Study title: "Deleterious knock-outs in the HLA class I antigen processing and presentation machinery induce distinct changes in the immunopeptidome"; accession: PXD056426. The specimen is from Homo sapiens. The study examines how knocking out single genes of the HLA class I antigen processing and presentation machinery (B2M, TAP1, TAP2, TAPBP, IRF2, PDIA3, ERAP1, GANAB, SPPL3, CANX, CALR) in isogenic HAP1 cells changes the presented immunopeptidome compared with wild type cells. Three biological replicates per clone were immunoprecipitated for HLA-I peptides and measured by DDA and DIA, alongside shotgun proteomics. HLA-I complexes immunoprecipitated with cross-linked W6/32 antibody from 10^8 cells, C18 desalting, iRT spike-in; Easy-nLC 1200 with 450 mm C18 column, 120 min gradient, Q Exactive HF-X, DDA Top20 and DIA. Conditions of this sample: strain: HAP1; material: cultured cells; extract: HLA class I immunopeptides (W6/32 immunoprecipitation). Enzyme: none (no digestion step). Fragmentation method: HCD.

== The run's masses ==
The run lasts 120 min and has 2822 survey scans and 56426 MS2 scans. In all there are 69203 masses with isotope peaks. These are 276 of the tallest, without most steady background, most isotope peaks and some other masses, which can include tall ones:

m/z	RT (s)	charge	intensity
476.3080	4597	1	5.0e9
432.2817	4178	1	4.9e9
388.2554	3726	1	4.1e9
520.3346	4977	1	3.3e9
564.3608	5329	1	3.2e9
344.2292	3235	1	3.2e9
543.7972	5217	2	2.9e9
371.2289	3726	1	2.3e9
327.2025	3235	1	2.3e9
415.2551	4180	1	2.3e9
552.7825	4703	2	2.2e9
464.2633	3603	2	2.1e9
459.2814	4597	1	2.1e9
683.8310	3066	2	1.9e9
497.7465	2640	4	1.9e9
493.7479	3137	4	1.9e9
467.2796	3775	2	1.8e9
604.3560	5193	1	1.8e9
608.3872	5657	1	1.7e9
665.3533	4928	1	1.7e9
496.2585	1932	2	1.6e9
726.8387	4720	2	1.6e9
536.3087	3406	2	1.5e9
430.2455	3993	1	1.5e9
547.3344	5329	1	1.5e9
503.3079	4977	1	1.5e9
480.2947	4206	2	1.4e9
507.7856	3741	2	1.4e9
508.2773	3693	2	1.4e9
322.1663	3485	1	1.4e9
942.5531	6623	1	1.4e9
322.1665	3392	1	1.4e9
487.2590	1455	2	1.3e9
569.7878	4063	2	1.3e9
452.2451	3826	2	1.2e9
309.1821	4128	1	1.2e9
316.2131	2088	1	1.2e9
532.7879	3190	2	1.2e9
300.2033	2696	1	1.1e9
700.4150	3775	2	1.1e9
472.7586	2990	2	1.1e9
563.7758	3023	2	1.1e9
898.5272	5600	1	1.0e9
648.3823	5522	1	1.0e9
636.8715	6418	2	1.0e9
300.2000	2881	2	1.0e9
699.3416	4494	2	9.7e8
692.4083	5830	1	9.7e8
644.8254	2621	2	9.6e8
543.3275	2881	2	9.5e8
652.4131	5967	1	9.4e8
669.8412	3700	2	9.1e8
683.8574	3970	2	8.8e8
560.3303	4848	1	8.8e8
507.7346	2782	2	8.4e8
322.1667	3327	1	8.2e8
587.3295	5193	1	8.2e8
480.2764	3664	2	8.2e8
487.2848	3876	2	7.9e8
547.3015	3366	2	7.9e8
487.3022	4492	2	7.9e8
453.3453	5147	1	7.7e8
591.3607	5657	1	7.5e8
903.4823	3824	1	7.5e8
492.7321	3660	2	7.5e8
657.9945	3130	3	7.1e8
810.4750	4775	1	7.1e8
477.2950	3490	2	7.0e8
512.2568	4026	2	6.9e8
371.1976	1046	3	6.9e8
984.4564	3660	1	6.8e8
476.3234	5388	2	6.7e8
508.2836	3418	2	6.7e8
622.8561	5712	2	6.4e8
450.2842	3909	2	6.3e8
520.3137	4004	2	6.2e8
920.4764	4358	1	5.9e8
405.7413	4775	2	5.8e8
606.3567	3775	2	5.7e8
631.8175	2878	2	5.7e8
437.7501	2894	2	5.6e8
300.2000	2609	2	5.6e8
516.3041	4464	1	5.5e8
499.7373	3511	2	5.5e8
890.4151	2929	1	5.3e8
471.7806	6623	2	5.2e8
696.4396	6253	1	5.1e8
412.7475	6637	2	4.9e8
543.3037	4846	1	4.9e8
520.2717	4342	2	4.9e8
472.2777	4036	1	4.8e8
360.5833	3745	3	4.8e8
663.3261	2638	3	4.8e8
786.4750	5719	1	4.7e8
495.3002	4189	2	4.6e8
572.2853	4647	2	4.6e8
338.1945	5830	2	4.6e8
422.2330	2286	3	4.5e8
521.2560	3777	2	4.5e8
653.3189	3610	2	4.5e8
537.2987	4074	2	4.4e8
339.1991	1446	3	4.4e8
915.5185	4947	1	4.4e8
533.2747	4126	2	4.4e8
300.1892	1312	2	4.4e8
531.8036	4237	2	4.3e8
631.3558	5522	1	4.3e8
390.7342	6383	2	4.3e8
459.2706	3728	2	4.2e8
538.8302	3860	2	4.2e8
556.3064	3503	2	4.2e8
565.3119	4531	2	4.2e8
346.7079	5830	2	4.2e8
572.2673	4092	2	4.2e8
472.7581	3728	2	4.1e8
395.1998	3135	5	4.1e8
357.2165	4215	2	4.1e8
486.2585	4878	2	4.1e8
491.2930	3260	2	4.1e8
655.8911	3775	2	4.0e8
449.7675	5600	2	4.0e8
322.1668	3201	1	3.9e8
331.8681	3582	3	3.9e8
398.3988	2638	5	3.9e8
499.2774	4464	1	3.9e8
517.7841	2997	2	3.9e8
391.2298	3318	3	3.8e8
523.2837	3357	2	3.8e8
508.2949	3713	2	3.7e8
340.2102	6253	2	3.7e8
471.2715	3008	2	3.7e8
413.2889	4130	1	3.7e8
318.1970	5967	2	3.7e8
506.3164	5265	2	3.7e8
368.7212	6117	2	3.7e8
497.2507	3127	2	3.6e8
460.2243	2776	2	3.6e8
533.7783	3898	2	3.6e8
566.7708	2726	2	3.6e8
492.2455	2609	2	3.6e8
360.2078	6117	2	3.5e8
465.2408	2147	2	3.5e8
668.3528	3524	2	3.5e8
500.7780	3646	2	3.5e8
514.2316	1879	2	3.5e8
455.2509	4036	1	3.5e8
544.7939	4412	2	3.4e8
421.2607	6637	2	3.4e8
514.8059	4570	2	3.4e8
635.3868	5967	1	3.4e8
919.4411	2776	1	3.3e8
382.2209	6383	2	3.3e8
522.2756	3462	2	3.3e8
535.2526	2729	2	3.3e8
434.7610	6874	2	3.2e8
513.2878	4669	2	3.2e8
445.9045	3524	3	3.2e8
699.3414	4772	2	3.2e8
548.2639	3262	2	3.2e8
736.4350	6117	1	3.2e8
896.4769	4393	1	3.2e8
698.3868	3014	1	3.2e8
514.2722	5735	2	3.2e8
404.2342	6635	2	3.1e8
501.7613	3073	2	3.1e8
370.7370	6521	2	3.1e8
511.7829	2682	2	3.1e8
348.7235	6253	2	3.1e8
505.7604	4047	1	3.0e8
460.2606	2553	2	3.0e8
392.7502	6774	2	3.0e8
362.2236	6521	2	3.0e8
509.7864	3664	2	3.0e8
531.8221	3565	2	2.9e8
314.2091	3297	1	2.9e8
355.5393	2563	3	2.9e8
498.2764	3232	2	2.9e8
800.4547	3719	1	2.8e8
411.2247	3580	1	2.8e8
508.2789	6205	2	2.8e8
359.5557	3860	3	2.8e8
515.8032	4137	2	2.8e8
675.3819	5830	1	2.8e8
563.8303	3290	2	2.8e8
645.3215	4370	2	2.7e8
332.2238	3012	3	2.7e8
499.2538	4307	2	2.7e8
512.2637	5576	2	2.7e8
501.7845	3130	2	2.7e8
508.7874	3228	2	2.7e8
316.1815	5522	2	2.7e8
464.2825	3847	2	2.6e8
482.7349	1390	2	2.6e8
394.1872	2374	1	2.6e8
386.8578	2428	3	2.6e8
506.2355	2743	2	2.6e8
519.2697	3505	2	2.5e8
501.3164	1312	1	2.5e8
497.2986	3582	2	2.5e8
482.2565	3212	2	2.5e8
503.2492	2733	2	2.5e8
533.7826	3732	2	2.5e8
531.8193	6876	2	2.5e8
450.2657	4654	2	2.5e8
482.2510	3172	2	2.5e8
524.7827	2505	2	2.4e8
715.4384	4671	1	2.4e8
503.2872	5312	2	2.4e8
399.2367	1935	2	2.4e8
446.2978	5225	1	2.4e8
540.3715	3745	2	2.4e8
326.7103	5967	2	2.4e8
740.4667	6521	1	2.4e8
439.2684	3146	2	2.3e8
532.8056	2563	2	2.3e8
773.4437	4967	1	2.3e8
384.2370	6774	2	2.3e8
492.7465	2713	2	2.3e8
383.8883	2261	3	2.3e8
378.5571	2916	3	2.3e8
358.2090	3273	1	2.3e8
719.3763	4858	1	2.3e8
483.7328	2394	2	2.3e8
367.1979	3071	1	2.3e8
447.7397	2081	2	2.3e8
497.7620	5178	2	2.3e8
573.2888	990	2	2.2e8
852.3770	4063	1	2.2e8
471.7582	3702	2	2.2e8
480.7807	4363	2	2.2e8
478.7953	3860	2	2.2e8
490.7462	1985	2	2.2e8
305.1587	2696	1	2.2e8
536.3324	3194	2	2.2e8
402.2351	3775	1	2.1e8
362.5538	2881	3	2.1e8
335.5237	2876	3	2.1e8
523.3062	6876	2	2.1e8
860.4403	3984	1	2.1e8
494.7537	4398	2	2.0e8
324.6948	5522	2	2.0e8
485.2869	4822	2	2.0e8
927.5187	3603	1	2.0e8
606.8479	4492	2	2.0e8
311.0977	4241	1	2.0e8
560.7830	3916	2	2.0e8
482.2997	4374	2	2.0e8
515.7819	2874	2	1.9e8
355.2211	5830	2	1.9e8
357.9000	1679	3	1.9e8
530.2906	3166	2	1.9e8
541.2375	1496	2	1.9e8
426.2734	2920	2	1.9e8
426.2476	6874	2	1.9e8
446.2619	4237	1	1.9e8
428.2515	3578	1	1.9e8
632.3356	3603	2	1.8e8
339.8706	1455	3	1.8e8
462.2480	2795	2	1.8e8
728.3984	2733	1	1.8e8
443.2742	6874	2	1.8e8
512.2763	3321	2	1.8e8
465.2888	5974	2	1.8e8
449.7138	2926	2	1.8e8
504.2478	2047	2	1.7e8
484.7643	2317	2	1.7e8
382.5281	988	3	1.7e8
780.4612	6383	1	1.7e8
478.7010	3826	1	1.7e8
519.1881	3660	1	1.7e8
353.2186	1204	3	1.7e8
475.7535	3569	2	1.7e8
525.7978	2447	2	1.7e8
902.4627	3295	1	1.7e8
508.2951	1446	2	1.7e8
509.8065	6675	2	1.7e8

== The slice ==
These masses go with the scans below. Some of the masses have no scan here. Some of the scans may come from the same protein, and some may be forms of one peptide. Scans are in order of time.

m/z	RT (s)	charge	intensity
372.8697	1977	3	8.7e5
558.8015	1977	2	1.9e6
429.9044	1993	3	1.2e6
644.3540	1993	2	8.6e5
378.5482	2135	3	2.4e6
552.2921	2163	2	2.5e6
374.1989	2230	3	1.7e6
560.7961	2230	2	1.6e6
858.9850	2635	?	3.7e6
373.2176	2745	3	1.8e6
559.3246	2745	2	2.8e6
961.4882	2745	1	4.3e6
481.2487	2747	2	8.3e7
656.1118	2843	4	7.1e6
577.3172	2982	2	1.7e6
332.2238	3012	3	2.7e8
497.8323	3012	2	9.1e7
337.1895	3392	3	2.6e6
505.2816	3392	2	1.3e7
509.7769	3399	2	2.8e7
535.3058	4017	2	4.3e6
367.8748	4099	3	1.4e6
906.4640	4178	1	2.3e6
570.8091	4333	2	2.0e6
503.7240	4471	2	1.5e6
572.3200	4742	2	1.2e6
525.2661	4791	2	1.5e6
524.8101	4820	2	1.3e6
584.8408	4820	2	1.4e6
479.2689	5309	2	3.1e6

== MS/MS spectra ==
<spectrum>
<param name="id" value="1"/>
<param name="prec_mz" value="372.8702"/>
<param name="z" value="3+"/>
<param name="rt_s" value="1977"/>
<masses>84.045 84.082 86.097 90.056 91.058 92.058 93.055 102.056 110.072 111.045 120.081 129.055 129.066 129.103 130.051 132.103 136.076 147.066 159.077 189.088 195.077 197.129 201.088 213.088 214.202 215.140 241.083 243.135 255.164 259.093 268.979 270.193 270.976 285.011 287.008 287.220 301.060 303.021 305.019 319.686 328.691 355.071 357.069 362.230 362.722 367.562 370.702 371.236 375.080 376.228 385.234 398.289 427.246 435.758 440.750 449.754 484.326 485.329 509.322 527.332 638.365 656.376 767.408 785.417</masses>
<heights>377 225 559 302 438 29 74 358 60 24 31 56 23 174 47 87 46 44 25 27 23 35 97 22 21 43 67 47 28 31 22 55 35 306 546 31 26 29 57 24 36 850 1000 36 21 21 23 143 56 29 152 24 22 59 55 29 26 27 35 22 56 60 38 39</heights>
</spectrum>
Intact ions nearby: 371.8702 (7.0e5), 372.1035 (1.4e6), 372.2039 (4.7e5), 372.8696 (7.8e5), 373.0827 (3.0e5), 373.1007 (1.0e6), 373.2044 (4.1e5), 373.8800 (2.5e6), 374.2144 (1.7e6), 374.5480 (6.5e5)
ID: RLKEELEEA
Assignment confidence: 0.99
From: Eukaryotic translation initiation factor 4 gamma 1 (EIF4G1, Q04637)
Explained peaks:
  86.097 imm(L/I)
  84.045 imm(E-H2O)
  102.056 imm(E)
  90.056 y1
  84.082 imm(K-NH3)
  385.234 b6 2+
  201.088 y2-H2O
  656.376 b5
  638.365 b5-H2O
  440.750 b7-H2O 2+
  270.193 b2
  328.691 b5 2+
  509.322 b4-H2O
  376.228 b6-H2O 2+
  449.754 b7 2+
  255.164 b4-H2O 2+
  319.686 b5-H2O 2+
  398.289 b3
  527.332 b4

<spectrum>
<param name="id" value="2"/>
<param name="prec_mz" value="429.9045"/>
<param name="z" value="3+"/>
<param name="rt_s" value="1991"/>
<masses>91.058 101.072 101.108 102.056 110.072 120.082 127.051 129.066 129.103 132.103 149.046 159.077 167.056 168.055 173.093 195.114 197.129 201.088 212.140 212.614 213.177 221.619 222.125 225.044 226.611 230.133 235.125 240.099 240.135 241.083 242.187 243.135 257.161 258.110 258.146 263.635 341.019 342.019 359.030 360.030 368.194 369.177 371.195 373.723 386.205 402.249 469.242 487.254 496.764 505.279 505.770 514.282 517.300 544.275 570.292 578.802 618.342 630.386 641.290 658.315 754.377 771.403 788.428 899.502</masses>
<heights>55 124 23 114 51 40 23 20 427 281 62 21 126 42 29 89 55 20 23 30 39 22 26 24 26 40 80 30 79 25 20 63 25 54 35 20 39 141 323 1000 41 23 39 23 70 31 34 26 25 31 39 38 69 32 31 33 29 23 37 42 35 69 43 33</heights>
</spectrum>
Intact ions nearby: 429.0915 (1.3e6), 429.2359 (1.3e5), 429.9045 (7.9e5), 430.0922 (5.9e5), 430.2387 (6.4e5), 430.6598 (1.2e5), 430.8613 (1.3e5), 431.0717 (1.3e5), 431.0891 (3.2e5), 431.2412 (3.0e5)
ID: KEQTGNLKQEL
Assignment confidence: 0.99
From: ATP-dependent RNA helicase DDX24 (DDX24, Q9GZR7)
Explained peaks:
  132.103 y1
  101.072 imm(Q)
  102.056 imm(E)
  235.125 b4-H2O 2+
  240.135 b2-H2O
  386.205 b3
  771.403 b7
  517.300 y4
  243.135 y2-H2O
  658.315 b6
  368.194 b3-H2O
  371.195 y3-H2O
  505.770 b9-NH3 2+
  514.282 b9 2+
  641.290 b6-NH3
  258.146 b2
  754.377 b7-NH3
  469.242 b4-H2O
  899.502 b8
  578.802 b10 2+
  544.275 b5
  570.292 b10-NH3 2+
  505.279 b9-H2O 2+
  487.254 b4
  101.108 a1
  369.177 b3-NH3
  630.386 y5
  263.635 b5-H2O 2+

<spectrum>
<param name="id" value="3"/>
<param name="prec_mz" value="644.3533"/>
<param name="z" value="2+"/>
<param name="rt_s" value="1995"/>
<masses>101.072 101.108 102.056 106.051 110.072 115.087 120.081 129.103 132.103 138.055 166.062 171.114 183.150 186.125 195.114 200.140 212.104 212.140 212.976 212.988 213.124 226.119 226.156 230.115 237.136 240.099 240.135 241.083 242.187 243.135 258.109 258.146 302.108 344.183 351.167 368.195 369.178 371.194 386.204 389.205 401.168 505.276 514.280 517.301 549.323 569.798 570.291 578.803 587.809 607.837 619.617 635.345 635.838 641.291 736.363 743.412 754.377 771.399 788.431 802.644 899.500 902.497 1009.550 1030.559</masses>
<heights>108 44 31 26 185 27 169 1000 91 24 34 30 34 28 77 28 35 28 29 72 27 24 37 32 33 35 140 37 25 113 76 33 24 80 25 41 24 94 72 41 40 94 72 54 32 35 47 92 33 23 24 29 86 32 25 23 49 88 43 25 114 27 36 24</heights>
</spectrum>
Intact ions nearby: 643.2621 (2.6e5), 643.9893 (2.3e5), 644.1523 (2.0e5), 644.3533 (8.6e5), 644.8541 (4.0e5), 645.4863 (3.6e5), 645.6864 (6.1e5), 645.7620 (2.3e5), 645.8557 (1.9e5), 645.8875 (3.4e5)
The same neutral mass as scan 2, at another charge and at about the same time. The peaks in common include that scan's b2, b3, b7, b8, b9 2+, b10 2+, y1 and y4.
ID: KEQTGNLKQEL
Assignment confidence: 0.99
From: ATP-dependent RNA helicase DDX24 (DDX24, Q9GZR7)
Explained peaks:
  240.135 b2-H2O
  899.500 b8
  243.135 y2-H2O
  101.072 imm(Q)
  371.194 y3-H2O
  505.276 b9-H2O 2+
  578.803 b10 2+
  132.103 y1
  771.399 b7
  635.838 prec-NH3 2+
  514.280 b9 2+
  386.204 b3
  517.301 y4
  754.377 b7-NH3
  570.291 b10-NH3 2+
  101.108 a1
  368.195 b3-H2O
  389.205 y3
  1009.550 b9-H2O
  569.798 b10-H2O 2+
  258.146 b2
  641.291 b6-NH3
  102.056 imm(E)
  635.345 prec-H2O 2+
  902.497 y8
  1030.559 y9
  369.178 b3-NH3
  743.412 a7

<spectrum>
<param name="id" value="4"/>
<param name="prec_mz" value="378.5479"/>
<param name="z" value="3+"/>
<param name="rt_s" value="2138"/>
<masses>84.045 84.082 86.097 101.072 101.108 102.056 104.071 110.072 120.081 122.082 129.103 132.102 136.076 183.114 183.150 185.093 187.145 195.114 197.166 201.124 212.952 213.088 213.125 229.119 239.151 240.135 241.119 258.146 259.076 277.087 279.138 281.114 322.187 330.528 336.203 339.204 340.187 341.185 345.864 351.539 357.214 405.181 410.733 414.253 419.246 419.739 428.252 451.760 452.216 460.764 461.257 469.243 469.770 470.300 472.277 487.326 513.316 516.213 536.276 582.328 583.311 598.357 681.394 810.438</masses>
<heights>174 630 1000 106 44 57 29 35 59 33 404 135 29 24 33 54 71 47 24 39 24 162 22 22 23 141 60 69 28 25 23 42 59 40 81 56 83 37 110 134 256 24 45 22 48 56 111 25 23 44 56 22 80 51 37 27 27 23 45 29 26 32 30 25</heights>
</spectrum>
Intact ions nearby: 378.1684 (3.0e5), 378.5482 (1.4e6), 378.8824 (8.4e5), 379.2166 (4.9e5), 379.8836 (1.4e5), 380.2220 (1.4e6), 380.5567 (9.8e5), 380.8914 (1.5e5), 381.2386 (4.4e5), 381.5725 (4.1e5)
ID: KEVLQKEM[+15.9949]L
Assignment confidence: 0.99
From: DNA-directed RNA polymerase II subunit RPB2 (POLR2B, P30876)
Explained peaks:
  86.097 imm(L/I)
  84.082 imm(K-NH3)
  357.214 b3
  84.045 imm(E-H2O)
  240.135 b2-H2O
  132.102 y1
  428.252 b7 2+
  101.072 imm(Q)
  340.187 b3-NH3
  258.146 b2
  241.119 b2-NH3
  102.056 imm(E)
  339.204 b3-H2O
  419.739 b7-NH3 2+
  470.300 b4
  419.246 b7-H2O 2+
  536.276 y4
  101.108 a1
  201.124 int(EV-CO)
  472.277 y4-CH4SO
  598.357 b5
  259.076 int(EM[+15.9949]-H2O)
  277.087 int(EM[+15.9949])
  405.181 int(KEM[+15.9949])
  279.138 y2
  229.119 int(EV)

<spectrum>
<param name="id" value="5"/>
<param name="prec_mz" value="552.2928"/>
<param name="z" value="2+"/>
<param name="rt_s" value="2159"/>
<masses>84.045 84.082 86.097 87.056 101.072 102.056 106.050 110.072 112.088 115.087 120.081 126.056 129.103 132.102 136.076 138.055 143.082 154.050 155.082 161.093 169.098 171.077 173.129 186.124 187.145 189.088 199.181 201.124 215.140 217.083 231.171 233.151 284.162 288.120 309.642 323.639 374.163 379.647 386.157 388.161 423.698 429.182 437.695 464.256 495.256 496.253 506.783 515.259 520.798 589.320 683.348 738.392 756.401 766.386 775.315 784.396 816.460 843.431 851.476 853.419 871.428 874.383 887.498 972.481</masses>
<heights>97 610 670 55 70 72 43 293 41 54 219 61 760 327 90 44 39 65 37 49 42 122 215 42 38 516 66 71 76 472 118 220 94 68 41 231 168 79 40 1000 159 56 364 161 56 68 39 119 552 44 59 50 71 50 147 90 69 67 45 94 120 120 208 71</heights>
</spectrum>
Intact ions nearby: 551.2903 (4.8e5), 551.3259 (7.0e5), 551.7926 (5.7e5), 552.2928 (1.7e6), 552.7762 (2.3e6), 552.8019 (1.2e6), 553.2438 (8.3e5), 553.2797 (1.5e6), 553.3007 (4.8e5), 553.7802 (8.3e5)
ID: SEAARPATSTL
Assignment confidence: 0.99
From: Eukaryotic translation initiation factor 4 gamma 1 (EIF4G1, Q04637)
Explained peaks:
  86.097 imm(L/I)
  189.088 a2
  217.083 b2
  132.102 y1
  233.151 y2
  887.498 y9
  871.428 b9
  515.259 b5
  84.045 imm(E-H2O)
  853.419 b9-H2O
  784.396 b8
  215.140 y2-H2O
  102.056 imm(E)
  972.481 b10
  756.401 a8
  816.460 y8
  288.120 b3
  843.431 a9
  683.348 b7
  766.386 b8-H2O
  589.320 y6
  112.088 imm(R-NH3)

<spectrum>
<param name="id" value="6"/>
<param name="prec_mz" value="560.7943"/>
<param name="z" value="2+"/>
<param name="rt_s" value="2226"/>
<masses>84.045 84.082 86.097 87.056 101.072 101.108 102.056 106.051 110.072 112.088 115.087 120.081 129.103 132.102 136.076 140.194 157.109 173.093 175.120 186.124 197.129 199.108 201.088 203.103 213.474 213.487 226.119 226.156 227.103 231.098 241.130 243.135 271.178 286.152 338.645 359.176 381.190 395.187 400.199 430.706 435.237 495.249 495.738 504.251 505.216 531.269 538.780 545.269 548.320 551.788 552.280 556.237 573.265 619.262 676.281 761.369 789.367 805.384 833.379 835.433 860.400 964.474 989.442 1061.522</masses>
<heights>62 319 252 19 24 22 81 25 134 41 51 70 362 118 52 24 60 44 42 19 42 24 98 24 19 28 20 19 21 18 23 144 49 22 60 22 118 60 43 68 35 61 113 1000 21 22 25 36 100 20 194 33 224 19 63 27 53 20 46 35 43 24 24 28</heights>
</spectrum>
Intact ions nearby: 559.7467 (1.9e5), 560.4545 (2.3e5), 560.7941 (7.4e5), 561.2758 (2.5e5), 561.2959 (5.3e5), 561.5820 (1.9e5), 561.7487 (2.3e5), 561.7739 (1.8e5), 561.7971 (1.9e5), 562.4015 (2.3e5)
ID: RETGEPYRL
Assignment confidence: 0.99
From: Eukaryotic translation initiation factor 4 gamma 1 (EIF4G1, Q04637)
Explained peaks:
  86.097 imm(L/I)
  573.265 b5
  552.280 prec-NH3 2+
  132.102 y1
  548.320 y4
  102.056 imm(E)
  84.045 imm(E-H2O)
  495.249 b8 2+
  136.076 imm(Y)
  271.178 y2-NH3
  833.379 b7
  112.088 imm(R-NH3)
  545.269 a5
  835.433 y7
  556.237 b5-NH3
  964.474 y8
  286.152 b2
  805.384 a7
  551.788 prec-H2O 2+

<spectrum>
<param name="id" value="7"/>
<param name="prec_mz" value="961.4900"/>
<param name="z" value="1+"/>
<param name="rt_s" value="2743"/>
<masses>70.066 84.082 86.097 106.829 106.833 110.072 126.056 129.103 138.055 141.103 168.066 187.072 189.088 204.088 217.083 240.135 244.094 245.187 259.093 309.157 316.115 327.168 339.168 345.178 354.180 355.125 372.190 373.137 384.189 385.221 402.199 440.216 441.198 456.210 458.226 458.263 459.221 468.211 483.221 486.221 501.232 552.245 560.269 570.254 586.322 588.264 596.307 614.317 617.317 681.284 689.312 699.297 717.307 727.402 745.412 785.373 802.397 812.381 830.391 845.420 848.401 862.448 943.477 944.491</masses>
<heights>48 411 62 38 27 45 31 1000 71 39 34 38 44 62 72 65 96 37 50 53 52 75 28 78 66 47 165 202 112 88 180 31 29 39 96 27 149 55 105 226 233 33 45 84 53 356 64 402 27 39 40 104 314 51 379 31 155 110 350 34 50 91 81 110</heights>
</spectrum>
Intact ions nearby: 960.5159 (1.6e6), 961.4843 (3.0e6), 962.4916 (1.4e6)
ID: SEKGGEELL
Assignment confidence: 0.99
From: Eukaryotic translation initiation factor 4 gamma 1 (EIF4G1, Q04637)
Explained peaks:
  84.082 imm(K-NH3)
  745.412 y7
  588.264 b6
  830.391 b8
  717.307 b7
  373.137 int(GGEE)
  402.199 b4
  372.190 int(EKGG)
  802.397 a8
  459.221 b5
  384.189 b4-H2O
  812.381 b8-H2O
  699.297 b7-H2O
  244.094 int(GGE)
  570.254 b6-H2O
  943.477 prec-H2O
  345.178 b3
  217.083 b2
  86.097 imm(L/I)
  316.115 int(GEE)
  727.402 y7-H2O
  560.269 a6
  189.088 a2
  689.312 a7
  245.187 y2
  617.317 y6

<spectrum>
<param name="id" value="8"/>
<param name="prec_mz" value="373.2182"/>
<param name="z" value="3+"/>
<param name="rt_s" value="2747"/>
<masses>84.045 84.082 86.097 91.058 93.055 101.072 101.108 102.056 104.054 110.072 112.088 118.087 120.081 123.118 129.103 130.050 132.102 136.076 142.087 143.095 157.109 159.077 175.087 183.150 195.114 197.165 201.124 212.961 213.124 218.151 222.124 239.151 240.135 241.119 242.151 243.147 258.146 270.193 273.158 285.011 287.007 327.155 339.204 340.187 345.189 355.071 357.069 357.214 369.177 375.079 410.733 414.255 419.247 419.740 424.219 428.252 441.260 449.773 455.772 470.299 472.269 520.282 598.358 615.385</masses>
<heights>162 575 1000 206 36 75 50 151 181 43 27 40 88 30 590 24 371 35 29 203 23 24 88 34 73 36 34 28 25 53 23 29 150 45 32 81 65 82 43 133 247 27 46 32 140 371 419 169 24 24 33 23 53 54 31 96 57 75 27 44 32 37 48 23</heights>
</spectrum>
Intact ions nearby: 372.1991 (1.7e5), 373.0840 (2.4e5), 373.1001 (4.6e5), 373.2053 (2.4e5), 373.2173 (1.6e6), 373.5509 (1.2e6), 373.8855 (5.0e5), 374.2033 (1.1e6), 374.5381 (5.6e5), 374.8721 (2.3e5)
Relative to scan 4, this peptide measures about 15.99 Da lighter. The peaks in common include scan 4's b2, b3, b4, b5, b7 2+ and y1. Shifted by that mass: scan 4's y4 to 520.282.
ID: KEVLQKEML
Assignment confidence: 0.99
From: DNA-directed RNA polymerase II subunit RPB2 (POLR2B, P30876)
Explained peaks:
  86.097 imm(L/I)
  84.082 imm(K-NH3)
  132.102 y1
  104.054 imm(M)
  357.214 b3
  84.045 imm(E-H2O)
  102.056 imm(E)
  240.135 b2-H2O
  428.252 b7 2+
  101.072 imm(Q)
  258.146 b2
  419.740 b7-NH3 2+
  419.247 b7-H2O 2+
  101.108 a1
  598.358 b5
  339.204 b3-H2O
  241.119 b2-NH3
  470.299 b4
  520.282 y4
  340.187 b3-NH3

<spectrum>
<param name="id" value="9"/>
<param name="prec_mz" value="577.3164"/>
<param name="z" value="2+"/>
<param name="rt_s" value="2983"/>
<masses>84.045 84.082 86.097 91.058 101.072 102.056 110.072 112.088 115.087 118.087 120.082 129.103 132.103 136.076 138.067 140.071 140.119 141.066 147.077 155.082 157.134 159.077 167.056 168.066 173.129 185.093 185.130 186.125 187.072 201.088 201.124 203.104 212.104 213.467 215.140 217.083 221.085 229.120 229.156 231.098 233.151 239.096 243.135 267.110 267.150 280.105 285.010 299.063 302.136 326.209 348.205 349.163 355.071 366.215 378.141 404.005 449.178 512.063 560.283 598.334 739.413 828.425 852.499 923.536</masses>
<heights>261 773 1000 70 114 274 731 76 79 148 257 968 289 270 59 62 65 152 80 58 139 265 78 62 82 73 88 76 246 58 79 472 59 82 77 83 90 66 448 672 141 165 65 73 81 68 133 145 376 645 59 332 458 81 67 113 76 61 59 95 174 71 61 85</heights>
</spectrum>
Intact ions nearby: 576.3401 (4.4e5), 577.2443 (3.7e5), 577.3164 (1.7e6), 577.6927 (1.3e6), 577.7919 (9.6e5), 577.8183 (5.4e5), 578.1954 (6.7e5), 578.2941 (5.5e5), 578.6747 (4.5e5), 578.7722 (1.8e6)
ID: TEAIGKNNPPL
Assignment confidence: 0.99
From: Oxysterol-binding protein-related protein 11 (OSBPL11, Q9BXB4)
Explained peaks:
  86.097 imm(L/I)
  84.082 imm(K-NH3)
  231.098 b2
  326.209 y3
  203.104 a2
  229.156 y2
  302.136 b3
  132.103 y1
  102.056 imm(E)
  84.045 imm(E-H2O)
  739.413 y7
  923.536 y9
  828.425 b8
  852.499 y8

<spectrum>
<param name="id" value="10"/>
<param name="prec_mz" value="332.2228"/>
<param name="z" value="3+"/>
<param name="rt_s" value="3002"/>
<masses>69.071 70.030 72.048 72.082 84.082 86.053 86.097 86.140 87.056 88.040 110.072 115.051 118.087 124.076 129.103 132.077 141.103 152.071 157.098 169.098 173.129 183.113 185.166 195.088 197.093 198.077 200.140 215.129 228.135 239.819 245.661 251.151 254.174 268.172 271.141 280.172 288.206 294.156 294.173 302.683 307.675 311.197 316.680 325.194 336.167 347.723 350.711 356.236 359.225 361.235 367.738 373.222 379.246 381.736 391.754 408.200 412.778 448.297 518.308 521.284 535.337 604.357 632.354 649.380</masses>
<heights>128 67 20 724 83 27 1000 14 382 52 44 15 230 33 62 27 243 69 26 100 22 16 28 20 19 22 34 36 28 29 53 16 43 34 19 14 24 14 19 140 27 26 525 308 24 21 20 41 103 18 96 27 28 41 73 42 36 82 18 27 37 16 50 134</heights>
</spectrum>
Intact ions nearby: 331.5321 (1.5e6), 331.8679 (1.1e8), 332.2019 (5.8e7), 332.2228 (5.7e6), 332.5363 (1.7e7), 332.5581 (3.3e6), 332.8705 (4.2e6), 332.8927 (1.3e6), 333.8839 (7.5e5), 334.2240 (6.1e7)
ID: KLHRKLTV
Assignment confidence: 0.50
Not ruled out: KLHGGKKKV [0.10]; anything else [0.40]
Another sequence also explains some of the peaks.
Explained peaks (best match):
  86.097 imm(L/I)
  72.082 imm(V)
  118.087 y1
  84.082 imm(K-NH3)
  110.072 imm(H)
  535.337 b4
  268.172 b4 2+
  379.246 b3
  361.235 b3-H2O

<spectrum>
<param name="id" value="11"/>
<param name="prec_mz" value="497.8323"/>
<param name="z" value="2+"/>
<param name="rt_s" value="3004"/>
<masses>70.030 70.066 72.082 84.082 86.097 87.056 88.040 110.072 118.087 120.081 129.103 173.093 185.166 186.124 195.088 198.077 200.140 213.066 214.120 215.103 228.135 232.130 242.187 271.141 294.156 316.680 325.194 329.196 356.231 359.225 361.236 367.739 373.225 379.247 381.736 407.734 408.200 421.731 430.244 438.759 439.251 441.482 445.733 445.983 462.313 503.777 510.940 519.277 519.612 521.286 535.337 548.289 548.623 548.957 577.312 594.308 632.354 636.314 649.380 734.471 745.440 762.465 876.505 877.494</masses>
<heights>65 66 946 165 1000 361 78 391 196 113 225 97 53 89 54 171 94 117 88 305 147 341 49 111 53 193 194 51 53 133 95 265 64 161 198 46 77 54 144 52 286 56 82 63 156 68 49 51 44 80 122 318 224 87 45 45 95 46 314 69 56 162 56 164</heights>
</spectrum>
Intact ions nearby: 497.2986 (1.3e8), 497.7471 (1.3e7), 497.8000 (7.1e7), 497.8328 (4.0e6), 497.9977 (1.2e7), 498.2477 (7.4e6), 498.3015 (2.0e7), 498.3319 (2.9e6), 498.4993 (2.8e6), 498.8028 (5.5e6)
ID: KLHGGKKKV
Assignment confidence: 0.30
Not ruled out: KLHRKLTV [0.20]; anything else [0.50]
Another sequence also explains some of the peaks.
From: Stabilin-2 (STAB2, Q8WWQ8), if the peptide is right
Explained peaks (best match):
  86.097 imm(L/I)
  72.082 imm(V)
  110.072 imm(H)
  118.087 y1
  84.082 imm(K-NH3)
  379.247 b3
  361.236 b3-H2O
  242.187 b2

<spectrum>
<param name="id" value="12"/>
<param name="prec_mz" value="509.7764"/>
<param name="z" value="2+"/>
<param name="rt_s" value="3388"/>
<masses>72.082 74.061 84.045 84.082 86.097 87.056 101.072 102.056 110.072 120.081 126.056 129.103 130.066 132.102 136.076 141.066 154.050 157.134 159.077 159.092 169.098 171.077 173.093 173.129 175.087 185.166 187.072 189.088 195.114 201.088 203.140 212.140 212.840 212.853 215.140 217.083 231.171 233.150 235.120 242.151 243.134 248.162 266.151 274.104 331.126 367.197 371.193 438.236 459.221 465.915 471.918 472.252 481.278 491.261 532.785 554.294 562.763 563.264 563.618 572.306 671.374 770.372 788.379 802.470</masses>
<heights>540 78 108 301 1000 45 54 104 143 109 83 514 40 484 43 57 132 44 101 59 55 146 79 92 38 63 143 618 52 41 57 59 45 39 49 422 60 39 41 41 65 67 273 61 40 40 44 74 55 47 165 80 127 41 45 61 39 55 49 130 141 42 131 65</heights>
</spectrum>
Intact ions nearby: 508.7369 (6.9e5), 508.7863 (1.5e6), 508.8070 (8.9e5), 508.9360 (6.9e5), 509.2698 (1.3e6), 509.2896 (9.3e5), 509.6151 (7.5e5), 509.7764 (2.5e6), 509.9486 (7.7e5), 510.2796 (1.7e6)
ID: SEGSGEKLVL
Assignment confidence: 0.90
From: U3 small nucleolar RNA-associated protein 14 homolog A (UTP14A, Q9BVJ6)
Explained peaks:
  86.097 imm(L/I)
  189.088 a2
  72.082 imm(V)
  132.102 y1
  217.083 b2
  84.082 imm(K-NH3)
  187.072 int(EG)
  788.379 b8
  84.045 imm(E-H2O)
  102.056 imm(E)
  159.077 int(EG-CO)
  802.470 y8
  274.104 b3
  231.171 y2
  770.372 b8-H2O
  331.126 int(EGSG)

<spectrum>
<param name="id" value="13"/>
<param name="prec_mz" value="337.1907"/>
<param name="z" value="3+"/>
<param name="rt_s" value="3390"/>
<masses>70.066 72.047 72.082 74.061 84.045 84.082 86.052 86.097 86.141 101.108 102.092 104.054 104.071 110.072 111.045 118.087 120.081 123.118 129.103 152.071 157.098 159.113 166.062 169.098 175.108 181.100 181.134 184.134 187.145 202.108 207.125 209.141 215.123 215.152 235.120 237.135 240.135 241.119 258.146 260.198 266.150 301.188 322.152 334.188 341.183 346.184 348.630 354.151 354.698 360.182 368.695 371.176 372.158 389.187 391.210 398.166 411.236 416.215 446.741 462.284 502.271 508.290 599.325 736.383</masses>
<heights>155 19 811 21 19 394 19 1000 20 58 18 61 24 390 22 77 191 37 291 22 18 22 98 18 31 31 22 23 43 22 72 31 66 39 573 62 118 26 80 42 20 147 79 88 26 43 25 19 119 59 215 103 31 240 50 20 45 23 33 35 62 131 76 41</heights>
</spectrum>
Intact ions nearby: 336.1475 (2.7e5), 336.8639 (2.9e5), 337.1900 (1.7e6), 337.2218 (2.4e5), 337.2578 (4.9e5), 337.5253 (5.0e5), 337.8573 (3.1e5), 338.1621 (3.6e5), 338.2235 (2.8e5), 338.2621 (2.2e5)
ID: KEMLPHVGV
Assignment confidence: 0.99
From: DNA-directed RNA polymerase II subunit RPB2 (POLR2B, P30876)
Explained peaks:
  86.097 imm(L/I)
  72.082 imm(V)
  235.120 int(PH)
  84.082 imm(K-NH3)
  110.072 imm(H)
  389.187 b3
  368.695 b6 2+
  70.066 imm(P)
  508.290 y5
  240.135 b2-H2O
  371.176 b3-H2O
  334.188 int(PHV)
  258.146 b2
  118.087 y1
  599.325 b5
  207.125 int(PH-CO)
  502.271 b4
  237.135 int(HV)
  104.054 imm(M)
  360.182 b6-NH3 2+
  101.108 a1
  391.210 int(PHVG)
  411.236 y4
  736.383 b6
  446.741 b8 2+
  209.141 int(HV-CO)
  372.158 b3-NH3
  175.108 y2
  241.119 b2-NH3
  84.045 imm(E-H2O)
  157.098 y2-H2O

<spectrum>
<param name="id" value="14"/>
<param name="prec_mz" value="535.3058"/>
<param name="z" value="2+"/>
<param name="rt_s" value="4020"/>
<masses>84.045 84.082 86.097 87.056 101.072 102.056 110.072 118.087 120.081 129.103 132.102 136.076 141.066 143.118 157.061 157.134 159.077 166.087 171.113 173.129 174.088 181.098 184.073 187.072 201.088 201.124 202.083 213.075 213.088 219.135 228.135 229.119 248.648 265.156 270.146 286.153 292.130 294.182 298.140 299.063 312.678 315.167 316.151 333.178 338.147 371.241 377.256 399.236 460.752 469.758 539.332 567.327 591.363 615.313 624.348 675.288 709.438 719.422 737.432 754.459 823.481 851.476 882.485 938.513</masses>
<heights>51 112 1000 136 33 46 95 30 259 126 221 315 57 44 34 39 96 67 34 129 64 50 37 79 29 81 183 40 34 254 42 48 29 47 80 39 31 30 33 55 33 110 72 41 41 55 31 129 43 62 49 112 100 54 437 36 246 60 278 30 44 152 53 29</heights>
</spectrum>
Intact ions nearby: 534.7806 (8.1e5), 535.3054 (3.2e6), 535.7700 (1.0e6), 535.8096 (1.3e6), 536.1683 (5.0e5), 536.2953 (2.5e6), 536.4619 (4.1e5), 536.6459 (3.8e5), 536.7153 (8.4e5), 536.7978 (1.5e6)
ID: RELPAGINSI
Assignment confidence: 0.99
From: DNA-directed RNA polymerase II subunit RPB2 (POLR2B, P30876)
Explained peaks:
  86.097 imm(L/I)
  624.348 b6
  737.432 b7
  219.135 y2
  709.438 a7
  132.102 y1
  202.083 int(NS)
  851.476 b8
  87.056 imm(N)
  399.236 b3
  567.327 b5
  315.167 y3-H2O
  201.124 y2-H2O
  316.151 y3-NH3
  174.088 int(NS-CO)
  469.758 b9 2+
  719.422 b7-H2O
  371.241 a3
  84.045 imm(E-H2O)
  539.332 a5
  102.056 imm(E)
  143.118 int(GI-CO)
  823.481 a8
  460.752 b9-H2O 2+
  228.135 int(IN)
  333.178 y3
  286.153 b2
  184.073 int(NS-H2O)
  171.113 int(GI)
  312.678 b6 2+
  938.513 b9

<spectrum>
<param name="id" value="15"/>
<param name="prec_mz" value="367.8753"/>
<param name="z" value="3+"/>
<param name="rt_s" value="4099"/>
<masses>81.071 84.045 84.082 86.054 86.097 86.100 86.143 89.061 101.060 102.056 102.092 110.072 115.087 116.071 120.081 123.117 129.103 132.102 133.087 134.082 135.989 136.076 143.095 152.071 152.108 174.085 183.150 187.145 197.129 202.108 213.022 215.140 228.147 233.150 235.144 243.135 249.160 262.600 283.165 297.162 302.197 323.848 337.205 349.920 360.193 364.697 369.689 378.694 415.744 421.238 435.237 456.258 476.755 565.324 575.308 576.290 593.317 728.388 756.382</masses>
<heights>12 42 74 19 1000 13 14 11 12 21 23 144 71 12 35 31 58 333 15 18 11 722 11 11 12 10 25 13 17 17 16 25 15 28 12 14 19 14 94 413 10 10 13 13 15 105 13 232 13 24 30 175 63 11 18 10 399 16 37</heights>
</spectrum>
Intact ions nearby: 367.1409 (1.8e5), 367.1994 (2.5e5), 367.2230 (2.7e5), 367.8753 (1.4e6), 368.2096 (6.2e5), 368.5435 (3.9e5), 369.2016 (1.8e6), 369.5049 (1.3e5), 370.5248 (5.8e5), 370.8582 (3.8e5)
ID: RALDHYLTL
Assignment confidence: 0.99
From: Sodium channel modifier 1 (SCNM1, Q9BWG6)
Explained peaks:
  86.097 imm(L/I)
  136.076 imm(Y)
  297.162 b5 2+
  593.317 b5
  132.102 y1
  378.694 b6 2+
  456.258 b4
  110.072 imm(H)
  476.755 b8-H2O 2+
  756.382 b6
  435.237 b7 2+
  233.150 y2
  215.140 y2-H2O
  575.308 b5-H2O
  728.388 a6
  228.147 b2
  369.689 b6-H2O 2+
  565.324 a5
  576.290 b5-NH3

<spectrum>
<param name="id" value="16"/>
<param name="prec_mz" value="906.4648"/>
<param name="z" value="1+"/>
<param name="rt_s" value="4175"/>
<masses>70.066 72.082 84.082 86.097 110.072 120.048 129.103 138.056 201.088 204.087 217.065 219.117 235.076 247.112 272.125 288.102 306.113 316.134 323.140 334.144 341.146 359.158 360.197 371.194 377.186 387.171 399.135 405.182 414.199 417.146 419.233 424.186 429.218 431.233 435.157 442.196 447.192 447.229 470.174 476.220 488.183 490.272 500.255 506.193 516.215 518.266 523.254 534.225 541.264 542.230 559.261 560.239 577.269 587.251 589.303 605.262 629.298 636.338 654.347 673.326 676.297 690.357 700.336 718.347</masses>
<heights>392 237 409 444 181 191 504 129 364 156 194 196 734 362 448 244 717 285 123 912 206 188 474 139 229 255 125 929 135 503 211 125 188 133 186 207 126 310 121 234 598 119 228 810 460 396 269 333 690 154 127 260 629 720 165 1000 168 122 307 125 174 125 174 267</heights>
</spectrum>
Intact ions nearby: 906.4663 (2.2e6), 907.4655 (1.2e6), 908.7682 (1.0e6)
ID: AEASM[+15.9949]VIAV
Assignment confidence: 0.99
From: DNA damage-binding protein 1 (DDB1, Q16531)
Explained peaks:
  605.262 b6
  405.182 int(ASM[+15.9949]V)
  334.144 int(SM[+15.9949]V)
  506.193 b5
  587.251 b6-H2O
  306.113 int(ASM[+15.9949])
  541.264 b6-CH4SO
  577.269 a6
  488.183 b5-H2O
  360.197 int(M[+15.9949]VI)
  272.125 b3
  86.097 imm(L/I)
  201.088 b2
  447.229 int(SM[+15.9949]VI)
  654.347 b7-CH4SO
  316.134 int(SM[+15.9949]V-H2O)
  718.347 b7
  288.102 int(ASM[+15.9949]-H2O)
  72.082 imm(V)
  442.196 b5-CH4SO
  341.146 b4-H2O
  359.158 b4
  435.157 int(EASM[+15.9949])
  700.336 b7-H2O
  431.233 int(M[+15.9949]VIA)

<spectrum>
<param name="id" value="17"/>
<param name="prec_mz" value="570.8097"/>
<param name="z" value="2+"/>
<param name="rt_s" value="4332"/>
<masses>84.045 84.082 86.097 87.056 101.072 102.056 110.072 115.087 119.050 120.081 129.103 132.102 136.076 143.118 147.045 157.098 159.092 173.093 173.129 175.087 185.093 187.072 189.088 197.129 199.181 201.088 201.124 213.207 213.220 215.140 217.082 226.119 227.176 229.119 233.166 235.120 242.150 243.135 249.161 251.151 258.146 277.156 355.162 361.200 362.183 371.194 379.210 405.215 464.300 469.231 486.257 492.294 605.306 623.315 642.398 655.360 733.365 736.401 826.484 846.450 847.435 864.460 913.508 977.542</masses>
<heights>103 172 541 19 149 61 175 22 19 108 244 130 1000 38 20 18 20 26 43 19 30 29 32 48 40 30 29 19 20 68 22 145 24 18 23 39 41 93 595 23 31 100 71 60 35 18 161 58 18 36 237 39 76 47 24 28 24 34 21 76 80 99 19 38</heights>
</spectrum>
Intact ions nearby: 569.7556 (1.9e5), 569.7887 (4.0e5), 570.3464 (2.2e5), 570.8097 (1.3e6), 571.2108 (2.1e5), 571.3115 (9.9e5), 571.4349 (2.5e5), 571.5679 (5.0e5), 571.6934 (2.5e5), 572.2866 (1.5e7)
ID: YLQIHPQEL
Assignment confidence: 0.99
From: DNA damage-binding protein 1 (DDB1, Q16531)
Explained peaks:
  136.076 imm(Y)
  249.161 a2
  86.097 imm(L/I)
  486.257 y4
  110.072 imm(H)
  379.210 int(QIH)
  101.072 imm(Q)
  226.119 int(PQ)
  132.102 y1
  84.045 imm(E-H2O)
  277.156 b2
  864.460 y7
  243.135 y2-H2O
  847.435 y7-NH3
  605.306 y5-H2O
  846.450 y7-H2O
  355.162 int(PQE)
  102.056 imm(E)
  405.215 b3
  623.315 y5
  242.150 int(LQ)
  235.120 int(HP)
  492.294 int(LQIH)
  977.542 y8
  469.231 y4-NH3
  736.401 y6
  655.360 b5
  251.151 int(IH)
  371.194 y3-H2O

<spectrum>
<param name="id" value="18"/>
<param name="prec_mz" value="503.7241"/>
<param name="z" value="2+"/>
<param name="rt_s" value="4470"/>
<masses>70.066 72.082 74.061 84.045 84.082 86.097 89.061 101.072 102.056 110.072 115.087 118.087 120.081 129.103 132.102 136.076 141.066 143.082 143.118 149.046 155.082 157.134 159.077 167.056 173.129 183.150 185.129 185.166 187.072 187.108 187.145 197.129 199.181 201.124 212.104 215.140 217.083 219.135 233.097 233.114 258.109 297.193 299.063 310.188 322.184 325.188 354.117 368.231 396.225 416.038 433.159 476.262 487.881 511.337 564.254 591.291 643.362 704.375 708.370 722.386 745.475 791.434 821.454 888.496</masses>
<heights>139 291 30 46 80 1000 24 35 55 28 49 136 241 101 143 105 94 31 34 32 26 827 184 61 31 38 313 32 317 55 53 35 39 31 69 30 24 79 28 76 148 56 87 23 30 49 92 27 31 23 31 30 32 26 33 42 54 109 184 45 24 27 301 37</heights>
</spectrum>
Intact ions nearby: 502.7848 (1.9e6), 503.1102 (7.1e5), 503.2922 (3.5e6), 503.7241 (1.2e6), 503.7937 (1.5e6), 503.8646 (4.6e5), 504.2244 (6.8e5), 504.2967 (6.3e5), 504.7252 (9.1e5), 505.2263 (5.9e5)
ID: QEANDSETL
Assignment confidence: 0.45
Not ruled out: anything else [0.55]
From: SNF-related serine/threonine-protein kinase (SNRK, Q9NRH2), if the peptide is right
Explained peaks:
  86.097 imm(L/I)
  258.109 b2
  132.102 y1
  102.056 imm(E)
  84.045 imm(E-H2O)
  101.072 a1
  564.254 y5
  433.159 int(DSET)
  215.140 y2-H2O
  74.061 imm(T)

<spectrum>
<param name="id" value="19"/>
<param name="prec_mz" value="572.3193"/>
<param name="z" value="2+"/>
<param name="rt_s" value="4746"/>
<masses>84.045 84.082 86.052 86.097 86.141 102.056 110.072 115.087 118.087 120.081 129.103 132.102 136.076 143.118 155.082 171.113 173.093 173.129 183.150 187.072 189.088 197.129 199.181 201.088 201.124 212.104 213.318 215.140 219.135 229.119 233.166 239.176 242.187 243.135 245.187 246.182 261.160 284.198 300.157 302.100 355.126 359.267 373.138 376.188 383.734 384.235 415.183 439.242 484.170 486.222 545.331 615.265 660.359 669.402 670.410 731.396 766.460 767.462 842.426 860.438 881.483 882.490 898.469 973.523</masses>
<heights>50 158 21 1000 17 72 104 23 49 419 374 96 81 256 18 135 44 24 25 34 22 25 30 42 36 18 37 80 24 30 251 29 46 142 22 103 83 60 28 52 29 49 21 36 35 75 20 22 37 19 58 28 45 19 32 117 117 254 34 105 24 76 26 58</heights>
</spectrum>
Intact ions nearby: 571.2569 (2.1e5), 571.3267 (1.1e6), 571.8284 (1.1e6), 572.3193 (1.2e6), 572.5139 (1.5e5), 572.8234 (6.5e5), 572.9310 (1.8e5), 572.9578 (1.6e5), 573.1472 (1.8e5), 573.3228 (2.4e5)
ID: unidentified

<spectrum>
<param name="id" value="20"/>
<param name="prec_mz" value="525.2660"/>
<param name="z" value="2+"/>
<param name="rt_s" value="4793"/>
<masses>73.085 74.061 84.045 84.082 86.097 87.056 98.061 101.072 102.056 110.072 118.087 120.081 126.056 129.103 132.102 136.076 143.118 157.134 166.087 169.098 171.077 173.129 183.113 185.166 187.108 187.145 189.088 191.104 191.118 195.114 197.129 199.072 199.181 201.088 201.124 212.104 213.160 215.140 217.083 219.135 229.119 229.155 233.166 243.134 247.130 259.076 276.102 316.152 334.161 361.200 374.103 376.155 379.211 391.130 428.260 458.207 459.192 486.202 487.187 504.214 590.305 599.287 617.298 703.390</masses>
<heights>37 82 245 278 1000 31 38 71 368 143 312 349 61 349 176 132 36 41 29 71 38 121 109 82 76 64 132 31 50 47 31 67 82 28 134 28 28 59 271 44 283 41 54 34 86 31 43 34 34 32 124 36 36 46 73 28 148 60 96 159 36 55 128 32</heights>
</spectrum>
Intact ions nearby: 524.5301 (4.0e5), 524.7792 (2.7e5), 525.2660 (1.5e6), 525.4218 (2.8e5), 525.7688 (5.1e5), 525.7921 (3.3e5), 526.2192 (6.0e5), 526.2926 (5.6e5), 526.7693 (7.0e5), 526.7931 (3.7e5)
ID: QM[+15.9949]DIIVSEV
Assignment confidence: 0.99
From: DNA-directed RNA polymerase II subunit RPB2 (POLR2B, P30876)
Explained peaks:
  86.097 imm(L/I)
  102.056 imm(E)
  118.087 y1
  229.119 y2-H2O
  84.045 imm(E-H2O)
  504.214 b4
  617.298 b5
  374.103 b3-NH3
  487.187 b4-NH3
  247.130 y2
  101.072 a1
  486.202 b4-H2O
  599.287 b5-H2O
  391.130 b3
  276.102 b2
  376.155 int(M[+15.9949]DI)
  334.161 y3
  316.152 y3-H2O
  259.076 b2-NH3
  212.104 b2-CH4SO

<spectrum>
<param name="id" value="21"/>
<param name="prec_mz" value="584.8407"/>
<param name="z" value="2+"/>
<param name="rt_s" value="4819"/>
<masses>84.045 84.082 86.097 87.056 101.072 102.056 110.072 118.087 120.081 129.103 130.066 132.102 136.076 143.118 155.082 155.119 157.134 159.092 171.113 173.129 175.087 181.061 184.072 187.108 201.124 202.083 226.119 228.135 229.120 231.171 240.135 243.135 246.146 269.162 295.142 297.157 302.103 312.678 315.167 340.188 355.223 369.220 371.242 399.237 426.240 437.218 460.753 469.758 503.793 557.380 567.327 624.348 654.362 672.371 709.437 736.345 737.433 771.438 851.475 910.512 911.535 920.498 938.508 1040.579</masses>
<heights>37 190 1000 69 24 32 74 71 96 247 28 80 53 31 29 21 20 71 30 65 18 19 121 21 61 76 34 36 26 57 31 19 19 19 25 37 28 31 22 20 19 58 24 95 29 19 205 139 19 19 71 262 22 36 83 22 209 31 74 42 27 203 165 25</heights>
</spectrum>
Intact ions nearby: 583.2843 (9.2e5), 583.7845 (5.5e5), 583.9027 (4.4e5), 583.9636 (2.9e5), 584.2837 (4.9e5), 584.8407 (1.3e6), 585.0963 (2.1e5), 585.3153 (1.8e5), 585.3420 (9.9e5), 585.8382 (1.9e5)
Against scan 14, the neutral mass is about 99.07 Da heavier. Recurring here: that scan's b3, b5, b6, b6 2+, b7, b8, b9 and b9 2+. Shifted by that mass: scan 14's y1 to 231.171 (y2 here).
ID: RELPAGINSIV
Assignment confidence: 0.99
From: DNA-directed RNA polymerase II subunit RPB2 (POLR2B, P30876)
Explained peaks:
  86.097 imm(L/I)
  624.348 b6
  737.433 b7
  460.753 b9-H2O 2+
  920.498 b9-H2O
  938.508 b9
  469.758 b9 2+
  184.072 int(NS-H2O)
  399.237 b3
  709.437 a7
  202.083 int(NS)
  851.475 b8
  118.087 y1
  567.327 b5
  87.056 imm(N)
  173.129 int(SI-CO)
  201.124 int(SI)
  369.220 b7 2+
  231.171 y2
  910.512 a9
  84.045 imm(E-H2O)
  297.157 int(INS-H2O)
  228.135 int(IN)
  226.119 int(PAG)
  102.056 imm(E)
  143.118 int(GI-CO)
  312.678 b6 2+
  171.113 int(GI)
  426.240 b8 2+
  371.242 a3
  315.167 int(INS)
  340.188 int(ELP)
  243.135 int(EL)

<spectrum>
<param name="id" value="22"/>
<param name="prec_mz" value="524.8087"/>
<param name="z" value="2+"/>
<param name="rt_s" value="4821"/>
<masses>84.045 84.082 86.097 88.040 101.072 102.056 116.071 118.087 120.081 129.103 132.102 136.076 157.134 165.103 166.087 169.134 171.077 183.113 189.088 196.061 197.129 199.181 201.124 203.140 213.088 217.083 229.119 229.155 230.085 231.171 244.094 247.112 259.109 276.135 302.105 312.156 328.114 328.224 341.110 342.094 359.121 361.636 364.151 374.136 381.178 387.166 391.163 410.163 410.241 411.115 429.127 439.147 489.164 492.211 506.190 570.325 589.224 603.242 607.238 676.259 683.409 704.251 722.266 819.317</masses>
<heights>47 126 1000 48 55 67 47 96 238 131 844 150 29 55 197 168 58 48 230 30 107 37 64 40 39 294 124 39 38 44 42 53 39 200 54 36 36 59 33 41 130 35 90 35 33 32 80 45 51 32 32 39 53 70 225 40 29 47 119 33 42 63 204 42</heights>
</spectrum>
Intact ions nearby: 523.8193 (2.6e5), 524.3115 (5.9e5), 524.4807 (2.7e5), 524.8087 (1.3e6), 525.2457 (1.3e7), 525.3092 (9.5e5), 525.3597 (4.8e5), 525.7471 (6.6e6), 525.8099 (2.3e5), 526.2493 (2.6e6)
ID: KELQALYAL
Assignment confidence: 0.95
From: Eukaryotic translation initiation factor 4 gamma 1 (EIF4G1, Q04637) (or a close relative)
Explained peaks:
  86.097 imm(L/I)
  132.102 y1
  136.076 imm(Y)
  84.082 imm(K-NH3)
  102.056 imm(E)
  101.072 imm(Q)
  84.045 imm(E-H2O)
  683.409 b6
  203.140 y2
  570.325 b5
Apparently also in the isolation window: SEFQDDPVL, 2+, precursor 525.25. Ions: b2 217.083, y2 231.171, y3 328.224, b3 364.151, b4 492.211, b5 607.238, b6 722.266, b7 819.317

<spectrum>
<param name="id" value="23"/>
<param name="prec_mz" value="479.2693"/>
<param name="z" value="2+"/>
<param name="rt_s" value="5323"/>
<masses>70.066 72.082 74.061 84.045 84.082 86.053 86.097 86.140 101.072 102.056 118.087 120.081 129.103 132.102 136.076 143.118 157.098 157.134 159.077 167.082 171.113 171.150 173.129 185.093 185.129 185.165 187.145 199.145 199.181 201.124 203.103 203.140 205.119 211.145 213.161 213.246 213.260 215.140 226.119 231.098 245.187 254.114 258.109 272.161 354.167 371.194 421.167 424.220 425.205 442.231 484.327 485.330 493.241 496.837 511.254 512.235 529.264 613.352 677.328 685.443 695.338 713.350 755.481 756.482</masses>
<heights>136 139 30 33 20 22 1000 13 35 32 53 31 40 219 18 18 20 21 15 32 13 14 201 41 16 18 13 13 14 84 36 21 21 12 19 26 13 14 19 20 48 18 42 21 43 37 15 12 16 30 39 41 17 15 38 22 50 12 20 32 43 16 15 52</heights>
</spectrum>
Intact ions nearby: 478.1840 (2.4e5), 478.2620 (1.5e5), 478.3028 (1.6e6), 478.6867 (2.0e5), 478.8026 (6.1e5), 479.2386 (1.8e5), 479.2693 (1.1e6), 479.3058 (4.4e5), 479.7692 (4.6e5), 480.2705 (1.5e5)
ID: QELASPSLL
Assignment confidence: 0.99
From: Eukaryotic translation initiation factor 4 gamma 1 (EIF4G1, Q04637)
Explained peaks:
  86.097 imm(L/I)
  132.102 y1
  173.129 int(SL-CO)
  70.066 imm(P)
  201.124 int(SL)
  529.264 b5
  245.187 y2
  354.167 b3-NH3
  695.338 b7-H2O
  258.109 b2
  185.093 int(SP)
  511.254 b5-H2O
  371.194 b3
  101.072 a1
  84.045 imm(E-H2O)
  102.056 imm(E)
  167.082 int(SP-H2O)
  442.231 b4
  512.235 b5-NH3
  272.161 int(LAS)
  157.134 int(LA-CO)
  157.098 int(SP-CO)
  425.205 b4-NH3
  713.350 b7
  185.129 int(LA)
  159.077 int(AS)
  424.220 b4-H2O

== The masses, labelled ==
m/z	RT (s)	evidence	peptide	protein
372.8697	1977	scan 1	RLKEELEEA	EIF4G1
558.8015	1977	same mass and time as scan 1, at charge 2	RLKEELEEA	EIF4G1
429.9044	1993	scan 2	KEQTGNLKQEL	DDX24
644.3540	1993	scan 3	KEQTGNLKQEL	DDX24
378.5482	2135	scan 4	KEVLQKEM[+15.9949]L	POLR2B
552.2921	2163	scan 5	SEAARPATSTL	EIF4G1
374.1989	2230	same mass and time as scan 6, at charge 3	RETGEPYRL	EIF4G1
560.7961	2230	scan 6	RETGEPYRL	EIF4G1
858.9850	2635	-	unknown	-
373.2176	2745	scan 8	KEVLQKEML	POLR2B
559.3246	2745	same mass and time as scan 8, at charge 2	KEVLQKEML	POLR2B
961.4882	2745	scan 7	SEKGGEELL	EIF4G1
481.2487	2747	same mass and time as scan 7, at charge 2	SEKGGEELL	EIF4G1
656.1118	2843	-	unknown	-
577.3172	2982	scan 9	TEAIGKNNPPL	OSBPL11
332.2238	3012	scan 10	KLHRKLTV (uncertain)	-
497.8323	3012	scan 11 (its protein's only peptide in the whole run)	KLHGGKKKV (only a guess)	STAB2, if the peptide is right (rests on one peptide)
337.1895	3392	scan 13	KEMLPHVGV	POLR2B
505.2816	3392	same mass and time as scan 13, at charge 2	KEMLPHVGV	POLR2B
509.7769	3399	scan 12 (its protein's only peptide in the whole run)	SEGSGEKLVL	UTP14A (rests on one peptide)
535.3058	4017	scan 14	RELPAGINSI	POLR2B
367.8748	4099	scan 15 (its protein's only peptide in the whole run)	RALDHYLTL	SCNM1 (rests on one peptide)
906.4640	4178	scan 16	AEASM[+15.9949]VIAV	DDB1
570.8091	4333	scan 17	YLQIHPQEL	DDB1
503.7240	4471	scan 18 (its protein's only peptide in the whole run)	QEANDSETL (only a guess)	SNRK, if the peptide is right (rests on one peptide)
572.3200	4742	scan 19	unknown	-
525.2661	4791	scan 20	QM[+15.9949]DIIVSEV	POLR2B
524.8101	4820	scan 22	KELQALYAL	EIF4G1 (or a close relative)
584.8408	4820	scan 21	RELPAGINSIV	POLR2B
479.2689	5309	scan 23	QELASPSLL	EIF4G1

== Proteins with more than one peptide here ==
- Scans 1, 5, 6, 7, 22 and 23: 6 peptides of Eukaryotic translation initiation factor 4 gamma 1 (EIF4G1, Q04637). These scans cover residues 305-313, 476-484, 879-887, 1110-1120, 1267-1275 and 1520-1528 of its 1599 residues. 1 of the peptides could also come from a close relative.
- Scans 4, 8, 13, 14, 20 and 21: 5 peptides of DNA-directed RNA polymerase II subunit RPB2 (POLR2B, P30876). These scans cover residues 340-353, 593-601 and 770-780 of its 1174 residues.
- Scans 16 and 17: 2 peptides of DNA damage-binding protein 1 (DDB1, Q16531). These scans cover residues 214-222 and 518-526 of its 1140 residues.